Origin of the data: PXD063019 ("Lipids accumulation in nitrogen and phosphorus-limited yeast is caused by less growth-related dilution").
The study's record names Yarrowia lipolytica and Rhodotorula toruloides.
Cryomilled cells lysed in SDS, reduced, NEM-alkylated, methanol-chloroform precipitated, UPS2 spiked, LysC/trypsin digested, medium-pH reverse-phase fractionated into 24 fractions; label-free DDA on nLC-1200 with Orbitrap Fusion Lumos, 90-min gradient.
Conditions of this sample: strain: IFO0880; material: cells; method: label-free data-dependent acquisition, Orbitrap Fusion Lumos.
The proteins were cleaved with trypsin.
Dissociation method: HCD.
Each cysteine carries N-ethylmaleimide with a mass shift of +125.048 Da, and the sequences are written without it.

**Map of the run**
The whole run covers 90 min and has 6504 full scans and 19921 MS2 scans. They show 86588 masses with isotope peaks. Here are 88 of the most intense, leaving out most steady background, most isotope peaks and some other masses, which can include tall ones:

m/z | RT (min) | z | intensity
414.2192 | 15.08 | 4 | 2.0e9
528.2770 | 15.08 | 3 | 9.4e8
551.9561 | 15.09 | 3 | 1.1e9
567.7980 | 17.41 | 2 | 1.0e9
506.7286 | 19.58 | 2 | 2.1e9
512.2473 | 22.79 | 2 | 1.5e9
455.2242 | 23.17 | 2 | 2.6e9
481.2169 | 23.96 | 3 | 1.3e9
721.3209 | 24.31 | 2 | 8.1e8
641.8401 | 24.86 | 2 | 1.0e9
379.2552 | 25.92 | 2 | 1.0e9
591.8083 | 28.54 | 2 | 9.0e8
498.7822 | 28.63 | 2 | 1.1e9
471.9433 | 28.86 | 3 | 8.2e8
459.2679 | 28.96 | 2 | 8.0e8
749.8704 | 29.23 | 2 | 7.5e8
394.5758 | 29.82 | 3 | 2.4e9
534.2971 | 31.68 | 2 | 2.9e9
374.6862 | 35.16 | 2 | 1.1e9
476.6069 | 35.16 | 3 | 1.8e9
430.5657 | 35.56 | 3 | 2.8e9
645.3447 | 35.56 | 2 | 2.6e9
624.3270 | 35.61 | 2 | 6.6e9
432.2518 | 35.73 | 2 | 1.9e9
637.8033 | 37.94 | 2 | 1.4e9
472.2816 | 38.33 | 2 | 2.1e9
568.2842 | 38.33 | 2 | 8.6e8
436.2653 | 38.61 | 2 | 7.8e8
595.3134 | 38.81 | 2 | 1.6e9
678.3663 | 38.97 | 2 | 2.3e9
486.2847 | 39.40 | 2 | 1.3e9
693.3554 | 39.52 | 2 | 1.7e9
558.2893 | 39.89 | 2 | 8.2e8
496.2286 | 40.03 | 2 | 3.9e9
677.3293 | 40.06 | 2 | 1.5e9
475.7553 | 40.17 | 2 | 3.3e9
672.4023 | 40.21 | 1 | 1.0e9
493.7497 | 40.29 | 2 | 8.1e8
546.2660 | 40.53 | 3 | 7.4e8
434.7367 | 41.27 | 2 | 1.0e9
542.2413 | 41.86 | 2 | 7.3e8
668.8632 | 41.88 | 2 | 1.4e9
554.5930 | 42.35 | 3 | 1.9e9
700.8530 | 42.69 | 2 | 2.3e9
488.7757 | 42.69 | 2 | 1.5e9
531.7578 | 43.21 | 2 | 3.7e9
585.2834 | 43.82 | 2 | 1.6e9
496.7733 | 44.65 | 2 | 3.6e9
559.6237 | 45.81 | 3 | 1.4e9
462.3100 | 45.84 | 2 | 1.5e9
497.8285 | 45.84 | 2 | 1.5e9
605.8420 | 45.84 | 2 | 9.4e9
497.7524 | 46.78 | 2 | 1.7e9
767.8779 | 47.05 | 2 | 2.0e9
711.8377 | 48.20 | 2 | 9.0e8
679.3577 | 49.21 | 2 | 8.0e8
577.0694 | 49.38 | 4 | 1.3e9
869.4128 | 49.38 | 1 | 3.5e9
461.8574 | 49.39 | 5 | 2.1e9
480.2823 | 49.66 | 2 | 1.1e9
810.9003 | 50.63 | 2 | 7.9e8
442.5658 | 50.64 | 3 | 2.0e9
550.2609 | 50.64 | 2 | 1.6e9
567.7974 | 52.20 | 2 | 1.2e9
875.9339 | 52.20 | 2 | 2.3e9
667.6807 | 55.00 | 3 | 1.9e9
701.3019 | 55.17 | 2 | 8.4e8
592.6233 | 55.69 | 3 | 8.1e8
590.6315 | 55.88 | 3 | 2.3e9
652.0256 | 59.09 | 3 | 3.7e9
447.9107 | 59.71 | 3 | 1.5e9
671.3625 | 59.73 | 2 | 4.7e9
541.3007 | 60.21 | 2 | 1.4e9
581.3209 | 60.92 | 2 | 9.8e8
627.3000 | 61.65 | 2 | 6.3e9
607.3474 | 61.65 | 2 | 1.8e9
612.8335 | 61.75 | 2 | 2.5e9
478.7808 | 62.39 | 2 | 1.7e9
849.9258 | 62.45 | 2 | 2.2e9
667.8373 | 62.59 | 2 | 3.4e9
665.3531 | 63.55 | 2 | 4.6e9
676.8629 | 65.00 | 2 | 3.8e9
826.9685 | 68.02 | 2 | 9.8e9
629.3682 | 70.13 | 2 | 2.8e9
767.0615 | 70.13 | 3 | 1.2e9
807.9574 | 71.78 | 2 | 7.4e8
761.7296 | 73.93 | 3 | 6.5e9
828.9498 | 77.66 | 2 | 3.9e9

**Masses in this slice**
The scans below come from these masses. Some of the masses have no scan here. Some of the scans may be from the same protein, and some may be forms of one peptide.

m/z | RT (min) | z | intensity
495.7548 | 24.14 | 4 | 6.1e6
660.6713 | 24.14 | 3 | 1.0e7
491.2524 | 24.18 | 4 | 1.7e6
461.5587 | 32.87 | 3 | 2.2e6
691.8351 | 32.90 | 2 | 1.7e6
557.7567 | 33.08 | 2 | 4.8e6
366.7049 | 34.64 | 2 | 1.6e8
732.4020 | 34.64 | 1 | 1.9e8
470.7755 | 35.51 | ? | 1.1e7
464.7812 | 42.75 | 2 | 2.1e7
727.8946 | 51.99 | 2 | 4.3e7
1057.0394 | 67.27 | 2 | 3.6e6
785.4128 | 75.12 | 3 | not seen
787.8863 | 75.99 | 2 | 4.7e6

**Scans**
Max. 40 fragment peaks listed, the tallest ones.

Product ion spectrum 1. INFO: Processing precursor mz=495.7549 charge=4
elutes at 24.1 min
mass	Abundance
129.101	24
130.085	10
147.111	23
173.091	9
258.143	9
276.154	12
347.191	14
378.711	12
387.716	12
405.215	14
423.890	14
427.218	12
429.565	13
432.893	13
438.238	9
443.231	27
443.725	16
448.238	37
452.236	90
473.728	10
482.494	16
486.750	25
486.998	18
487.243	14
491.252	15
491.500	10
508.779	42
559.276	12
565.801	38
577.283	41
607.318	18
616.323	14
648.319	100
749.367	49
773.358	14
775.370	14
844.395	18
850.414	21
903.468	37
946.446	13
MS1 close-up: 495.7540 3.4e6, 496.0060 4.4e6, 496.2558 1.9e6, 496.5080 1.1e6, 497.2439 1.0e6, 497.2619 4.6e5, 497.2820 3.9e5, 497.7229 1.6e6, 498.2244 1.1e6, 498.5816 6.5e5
Assignments: 129.101 -> y1-H2O, 130.085 -> y1-NH3, 147.111 -> y1, 173.091 -> int. TA, 258.143 -> y2-H2O, 276.154 -> y2, 347.191 -> y3, 378.711 -> b8-H2O(2+), 387.716 -> b8(2+), 443.231 -> b9-H2O(2+), 443.725 -> b9-NH3(2+), 448.238 -> y4, 452.236 -> b9(2+), 473.728 -> y9-H2O(2+), 491.252 -> prec-H2O(4+), 491.500 -> prec-NH3(4+), 508.779 -> b10(2+), 559.276 -> y5-H2O, 565.801 -> b11(2+), 577.283 -> y5, 607.318 -> b12-H2O(2+), 616.323 -> b12(2+), 648.319 -> y6, 749.367 -> y7, 850.414 -> y8, 903.468 -> b9, 946.446 -> y9-H2O
Candidate peptides:
#1 KPVHGGPTEINTTAETAEK (prob. 99%)

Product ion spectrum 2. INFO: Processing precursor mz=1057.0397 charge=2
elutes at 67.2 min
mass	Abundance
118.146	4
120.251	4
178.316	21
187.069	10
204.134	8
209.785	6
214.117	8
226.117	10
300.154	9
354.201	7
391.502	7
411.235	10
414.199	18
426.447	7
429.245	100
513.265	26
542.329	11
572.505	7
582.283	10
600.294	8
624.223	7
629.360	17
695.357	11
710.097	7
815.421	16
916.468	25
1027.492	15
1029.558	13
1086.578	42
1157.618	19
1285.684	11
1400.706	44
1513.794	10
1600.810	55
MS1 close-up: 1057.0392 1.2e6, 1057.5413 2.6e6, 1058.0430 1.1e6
Assignments: 187.069 -> b2, 204.134 -> y2, 214.117 -> int. NV, 226.117 -> int. PQ, 300.154 -> b3, 411.235 -> y4-H2O, 414.199 -> b4, 429.245 -> y4, 513.265 -> b5, 542.329 -> y5, 582.283 -> b6-H2O, 600.294 -> b6, 629.360 -> y6, 815.421 -> y8, 916.468 -> y9, 1027.492 -> b10, 1029.558 -> y10, 1086.578 -> y11, 1157.618 -> y12, 1285.684 -> y13, 1400.706 -> y14, 1513.794 -> y15, 1600.810 -> y16
Candidate peptides:
#1 DAINVSIDQAGLTGESLPQGK (prob. 99%)

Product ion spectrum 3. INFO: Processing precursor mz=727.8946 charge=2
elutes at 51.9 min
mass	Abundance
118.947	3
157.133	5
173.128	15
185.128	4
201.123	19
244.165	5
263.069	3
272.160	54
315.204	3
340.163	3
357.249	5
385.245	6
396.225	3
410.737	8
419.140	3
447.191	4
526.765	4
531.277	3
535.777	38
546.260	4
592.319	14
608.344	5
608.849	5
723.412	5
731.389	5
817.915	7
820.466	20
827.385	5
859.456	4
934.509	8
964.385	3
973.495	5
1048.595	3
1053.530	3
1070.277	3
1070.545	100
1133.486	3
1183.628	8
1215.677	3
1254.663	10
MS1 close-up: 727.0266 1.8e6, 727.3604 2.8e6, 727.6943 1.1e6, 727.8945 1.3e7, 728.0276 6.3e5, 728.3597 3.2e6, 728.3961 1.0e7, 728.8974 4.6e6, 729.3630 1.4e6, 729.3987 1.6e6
Assignments: 173.128 -> a2, 201.123 -> b2, 244.165 -> y2, 272.160 -> b3, 315.204 -> y3, 340.163 -> int. PNQ, 357.249 -> a4, 385.245 -> b4, 396.225 -> int. ALPN, 531.277 -> y5, 535.777 -> y10(2+), 592.319 -> y11(2+), 731.389 -> y7, 859.456 -> y8, 973.495 -> y9, 1070.545 -> y10, 1183.628 -> y11, 1254.663 -> y12
Candidate peptides:
#1 SIALPNQSLSEAPK (prob. 99%)
Likely co-fragmented peptide: LAM[Oxidation]DVTSDDPALNPPHTLGAK, charge 3, m/z 727.03; its peaks: 185.128 -> b2, 447.191 -> b4, 546.260 -> b5, 723.412 -> y7, 820.466 -> y8, 934.509 -> y9, 964.385 -> b9, 1215.677 -> y12

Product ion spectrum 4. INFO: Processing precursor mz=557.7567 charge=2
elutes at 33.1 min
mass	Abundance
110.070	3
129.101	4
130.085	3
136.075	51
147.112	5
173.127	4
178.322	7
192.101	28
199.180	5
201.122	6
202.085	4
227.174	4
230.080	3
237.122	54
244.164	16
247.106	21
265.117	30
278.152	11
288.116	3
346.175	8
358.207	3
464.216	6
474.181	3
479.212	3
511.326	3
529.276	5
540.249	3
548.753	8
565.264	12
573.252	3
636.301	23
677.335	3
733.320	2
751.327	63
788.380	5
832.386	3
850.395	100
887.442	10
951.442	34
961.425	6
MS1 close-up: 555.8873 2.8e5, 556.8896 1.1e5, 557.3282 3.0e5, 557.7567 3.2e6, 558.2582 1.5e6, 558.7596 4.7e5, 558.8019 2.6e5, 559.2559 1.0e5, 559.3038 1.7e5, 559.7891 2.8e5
Assignments: 129.101 -> y1-H2O, 130.085 -> y1-NH3, 136.075 -> immonium Y, 147.112 -> y1, 173.127 -> int. TV-CO, 201.122 -> int. TV, 237.122 -> a2, 247.106 -> b2-H2O, 265.117 -> b2, 278.152 -> y2, 288.116 -> int. DAT, 346.175 -> b3-H2O, 464.216 -> y4, 479.212 -> b4, 548.753 -> prec-H2O(2+), 565.264 -> y5, 636.301 -> y6, 733.320 -> y7-H2O, 751.327 -> y7, 832.386 -> y8-H2O, 850.395 -> y8, 951.442 -> y9
Candidate peptides:
#1 YTVDATGEMK (prob. 99%)

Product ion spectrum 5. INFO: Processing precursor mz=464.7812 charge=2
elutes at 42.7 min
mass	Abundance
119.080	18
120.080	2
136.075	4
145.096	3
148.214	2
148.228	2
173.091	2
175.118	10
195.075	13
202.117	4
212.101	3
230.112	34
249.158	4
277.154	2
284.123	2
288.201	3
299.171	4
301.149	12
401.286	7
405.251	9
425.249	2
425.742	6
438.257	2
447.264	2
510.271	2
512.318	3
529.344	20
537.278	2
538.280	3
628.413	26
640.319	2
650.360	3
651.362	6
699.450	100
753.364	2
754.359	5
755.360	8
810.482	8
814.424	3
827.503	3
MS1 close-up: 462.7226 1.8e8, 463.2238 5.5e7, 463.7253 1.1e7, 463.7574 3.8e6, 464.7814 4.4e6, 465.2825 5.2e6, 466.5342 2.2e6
Assignments: 175.118 -> y1, 202.117 -> a2, 212.101 -> b2-H2O, 230.112 -> b2, 284.123 -> b3-NH3, 288.201 -> y2, 299.171 -> int. QAV, 301.149 -> b3, 401.286 -> y3, 510.271 -> b5-H2O, 512.318 -> y4-NH3, 529.344 -> y4, 628.413 -> y5, 699.450 -> y6, 810.482 -> y7-NH3, 827.503 -> y7
Candidate peptides:
#1 TQAVQLLR (prob. 99%)

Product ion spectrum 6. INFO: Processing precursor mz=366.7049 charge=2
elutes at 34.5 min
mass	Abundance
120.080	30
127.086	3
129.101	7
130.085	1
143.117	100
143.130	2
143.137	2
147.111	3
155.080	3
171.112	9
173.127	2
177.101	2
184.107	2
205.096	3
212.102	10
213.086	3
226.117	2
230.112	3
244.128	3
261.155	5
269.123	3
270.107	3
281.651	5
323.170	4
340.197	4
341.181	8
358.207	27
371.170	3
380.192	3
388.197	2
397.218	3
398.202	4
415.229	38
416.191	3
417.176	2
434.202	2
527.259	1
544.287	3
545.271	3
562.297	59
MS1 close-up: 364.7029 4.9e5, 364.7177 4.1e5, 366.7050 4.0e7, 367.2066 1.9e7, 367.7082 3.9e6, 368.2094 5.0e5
Assignments: 120.080 -> immonium F, 127.086 -> int. GP-CO, 129.101 -> y1-H2O, 130.085 -> y1-NH3, 143.117 -> a2, 147.111 -> y1, 155.080 -> int. GP, 171.112 -> b2, 177.101 -> int. FG-CO, 184.107 -> int. PN-CO, 205.096 -> int. FG, 212.102 -> int. PN, 244.128 -> y2-NH3, 261.155 -> y2, 269.123 -> int. GPN, 281.651 -> y5(2+), 340.197 -> y3-H2O, 341.181 -> y3-NH3, 358.207 -> y3, 397.218 -> y4-H2O, 398.202 -> y4-NH3, 415.229 -> y4, 416.191 -> int. FGPN, 545.271 -> y5-NH3, 562.297 -> y5
Candidate peptides:
#1 GIFGPNK (prob. 95%)

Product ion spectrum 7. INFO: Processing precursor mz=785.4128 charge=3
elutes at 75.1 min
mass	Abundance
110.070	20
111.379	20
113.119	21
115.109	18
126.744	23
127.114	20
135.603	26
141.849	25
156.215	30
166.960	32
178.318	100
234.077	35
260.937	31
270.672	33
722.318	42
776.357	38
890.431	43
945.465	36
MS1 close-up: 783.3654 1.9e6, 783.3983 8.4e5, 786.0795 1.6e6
Assignments: no assignments
Candidate peptides: unassigned

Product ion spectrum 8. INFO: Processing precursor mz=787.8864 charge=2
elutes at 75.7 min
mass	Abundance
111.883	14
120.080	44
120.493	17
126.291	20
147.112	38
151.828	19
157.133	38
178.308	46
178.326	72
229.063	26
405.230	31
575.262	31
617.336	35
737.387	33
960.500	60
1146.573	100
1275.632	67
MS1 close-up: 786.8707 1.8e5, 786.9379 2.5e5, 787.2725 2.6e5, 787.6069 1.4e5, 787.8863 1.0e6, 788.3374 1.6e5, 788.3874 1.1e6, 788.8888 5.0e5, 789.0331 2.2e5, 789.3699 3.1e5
Assignments: 147.112 -> y1, 617.336 -> y5, 960.500 -> y8, 1146.573 -> y10
Candidate peptides:
#1 EGLEGETELGNWLK (prob. 90%)

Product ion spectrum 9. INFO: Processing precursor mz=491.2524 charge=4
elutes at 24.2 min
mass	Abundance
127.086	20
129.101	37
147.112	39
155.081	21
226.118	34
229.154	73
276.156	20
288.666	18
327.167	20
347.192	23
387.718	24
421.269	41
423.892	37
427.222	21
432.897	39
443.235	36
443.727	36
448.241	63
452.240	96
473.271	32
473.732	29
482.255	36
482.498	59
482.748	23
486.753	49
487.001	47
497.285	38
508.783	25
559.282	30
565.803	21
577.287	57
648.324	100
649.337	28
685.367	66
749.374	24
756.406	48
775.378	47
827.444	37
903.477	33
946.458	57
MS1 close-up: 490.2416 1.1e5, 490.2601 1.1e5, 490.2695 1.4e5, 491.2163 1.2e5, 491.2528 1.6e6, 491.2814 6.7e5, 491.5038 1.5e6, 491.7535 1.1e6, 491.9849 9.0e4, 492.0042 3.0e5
Relative to scan 1, this peptide measures about 18.01 Da lighter. Shared peaks include scan 1's b11(2+), y1, y2, y3, y4, y5, y6 and y7.
Assignments: 127.086 -> int. GP-CO, 129.101 -> y1-H2O, 147.112 -> y1, 155.081 -> int. GP, 276.156 -> y2, 288.666 -> b6(2+), 347.192 -> y3, 387.718 -> b8(2+), 443.235 -> b9-H2O(2+), 443.727 -> b9-NH3(2+), 448.241 -> y4, 452.240 -> b9(2+), 473.732 -> y9(2+), 486.753 -> prec-H2O(4+), 487.001 -> prec-NH3(4+), 508.783 -> b10(2+), 559.282 -> y5-H2O, 565.803 -> b11(2+), 577.287 -> y5, 648.324 -> y6, 649.337 -> b13-NH3(2+), 749.374 -> y7, 756.406 -> b8-H2O, 903.477 -> b9, 946.458 -> y9
Candidate peptides:
#1 KPVHGGPTEINT[Dehydrated]TAETAEK (prob. 85%)

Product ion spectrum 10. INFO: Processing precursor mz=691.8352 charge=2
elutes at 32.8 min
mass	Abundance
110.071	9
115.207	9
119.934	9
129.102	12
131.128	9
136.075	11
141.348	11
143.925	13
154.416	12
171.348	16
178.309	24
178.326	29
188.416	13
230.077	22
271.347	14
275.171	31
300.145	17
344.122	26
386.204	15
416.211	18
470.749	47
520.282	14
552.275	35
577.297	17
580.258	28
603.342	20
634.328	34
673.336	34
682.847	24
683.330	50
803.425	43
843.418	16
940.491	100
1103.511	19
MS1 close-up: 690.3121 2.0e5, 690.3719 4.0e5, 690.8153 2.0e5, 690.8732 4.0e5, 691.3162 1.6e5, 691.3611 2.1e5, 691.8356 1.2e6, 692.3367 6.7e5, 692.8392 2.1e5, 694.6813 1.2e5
Assignments: 110.071 -> immonium H, 230.077 -> b2, 344.122 -> b3, 470.749 -> y8(2+), 520.282 -> y9(2+), 577.297 -> y10(2+), 580.258 -> b5, 603.342 -> y5, 634.328 -> y11(2+), 683.330 -> prec-NH3(2+), 803.425 -> y7, 940.491 -> y8, 1103.511 -> b10-H2O
Candidate peptides:
#1 DNNVHEALEVSR (prob. 99%)

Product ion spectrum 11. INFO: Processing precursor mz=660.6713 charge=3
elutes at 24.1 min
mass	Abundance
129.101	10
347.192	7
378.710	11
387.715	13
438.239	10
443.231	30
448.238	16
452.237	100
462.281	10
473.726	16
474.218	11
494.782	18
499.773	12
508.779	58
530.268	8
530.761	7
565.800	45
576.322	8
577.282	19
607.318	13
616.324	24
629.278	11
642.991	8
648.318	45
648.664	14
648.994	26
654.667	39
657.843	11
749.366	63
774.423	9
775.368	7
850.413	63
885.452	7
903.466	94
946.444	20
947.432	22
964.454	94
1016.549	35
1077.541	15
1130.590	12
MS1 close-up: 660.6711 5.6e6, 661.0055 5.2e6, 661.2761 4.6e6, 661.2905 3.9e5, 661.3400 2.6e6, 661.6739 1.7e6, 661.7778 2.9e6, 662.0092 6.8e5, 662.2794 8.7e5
Same neutral mass as scan 1, in a different charge state and at about the same time. Recurring here: that scan's b11(2+), b12(2+), y3, y4, y5, y6, y7 and y8.
Assignments: 129.101 -> y1-H2O, 347.192 -> y3, 378.710 -> b8-H2O(2+), 387.715 -> b8(2+), 443.231 -> b9-H2O(2+), 448.238 -> y4, 452.237 -> b9(2+), 462.281 -> b4, 473.726 -> y9-H2O(2+), 474.218 -> y9-NH3(2+), 499.773 -> b10-H2O(2+), 508.779 -> b10(2+), 530.268 -> y10-H2O(2+), 530.761 -> y10-NH3(2+), 565.800 -> b11(2+), 576.322 -> b6, 577.282 -> y5, 607.318 -> b12-H2O(2+), 616.324 -> b12(2+), 648.318 -> y6, 654.667 -> prec-H2O(3+), 657.843 -> b13-H2O(2+), 749.366 -> y7, 774.423 -> b8, 850.413 -> y8, 885.452 -> b9-H2O, 903.466 -> b9, 946.444 -> y9-H2O, 947.432 -> y9-NH3, 964.454 -> y9, 1016.549 -> b10, 1077.541 -> y10, 1130.590 -> b11
Candidate peptides:
#1 KPVHGGPTEINTTAETAEK (prob. 99%)

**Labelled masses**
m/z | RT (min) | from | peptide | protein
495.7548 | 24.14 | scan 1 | KPVHGGPTEINTTAETAEK | BY PROTMAP: gi|342320638|gb|EGU12577.1| Proteophosphoglycan ppg4 [Rhodotorula glutinis ATCC 204091] (A0A0K3C5Z4)
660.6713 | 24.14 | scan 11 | KPVHGGPTEINTTAETAEK | BY PROTMAP: gi|342320638|gb|EGU12577.1| Proteophosphoglycan ppg4 [Rhodotorula glutinis ATCC 204091] (A0A0K3C5Z4)
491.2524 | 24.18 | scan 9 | KPVHGGPTEINT[Dehydrated]TAETAEK | BY PROTMAP: gi|342320638|gb|EGU12577.1| Proteophosphoglycan ppg4 [Rhodotorula glutinis ATCC 204091] (A0A0K3C5Z4)
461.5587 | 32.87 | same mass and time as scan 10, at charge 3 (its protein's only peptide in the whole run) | DNNVHEALEVSR | FGENESH: predicted gene_3.436 protein (A0A0K3C8Q9) (rests on one peptide)
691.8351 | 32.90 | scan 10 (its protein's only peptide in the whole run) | DNNVHEALEVSR | FGENESH: predicted gene_3.436 protein (A0A0K3C8Q9) (rests on one peptide)
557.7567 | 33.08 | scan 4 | YTVDATGEMK | Plasma membrane ATPase (A0A0K3C9M6)
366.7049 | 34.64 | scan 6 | GIFGPNK | Plasma membrane ATPase (A0A0K3C9M6)
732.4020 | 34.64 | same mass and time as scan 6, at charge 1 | GIFGPNK | Plasma membrane ATPase (A0A0K3C9M6)
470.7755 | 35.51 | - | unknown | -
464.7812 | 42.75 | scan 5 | TQAVQLLR | FGENESH: predicted gene_5.623 protein (A0A0K3CF63)
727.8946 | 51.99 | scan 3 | SIALPNQSLSEAPK | FGENESH: predicted gene_5.623 protein (A0A0K3CF63)
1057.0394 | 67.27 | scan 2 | DAINVSIDQAGLTGESLPQGK | Plasma membrane ATPase (A0A0K3C9M6)
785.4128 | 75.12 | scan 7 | unknown | -
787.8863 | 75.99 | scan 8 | EGLEGETELGNWLK | BY PROTMAP: gi|342320638|gb|EGU12577.1| Proteophosphoglycan ppg4 [Rhodotorula glutinis ATCC 204091] (A0A0K3C5Z4)

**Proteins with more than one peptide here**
- Scans 1, 8, 9 and 11: 2 peptides of BY PROTMAP: gi|342320638|gb|EGU12577.1| Proteophosphoglycan ppg4 [Rhodotorula glutinis ATCC 204091] (FGENESH: predicted gene_1.119, A0A0K3C5Z4). These scans cover residues 360-378 and 409-422 of its 1058 residues.
- Scans 2, 4 and 6: 3 peptides of Plasma membrane ATPase (FGENESH: predicted gene_4.96, A0A0K3C9M6). These scans cover residues 118-124, 245-265 and 486-495 of its 1001 residues.
- Scans 3 and 5: 2 peptides of FGENESH: predicted gene_5.623 protein (FGENESH: predicted gene_5.623, A0A0K3CF63). These scans cover residues 499-512 and 1357-1364 of its 1682 residues.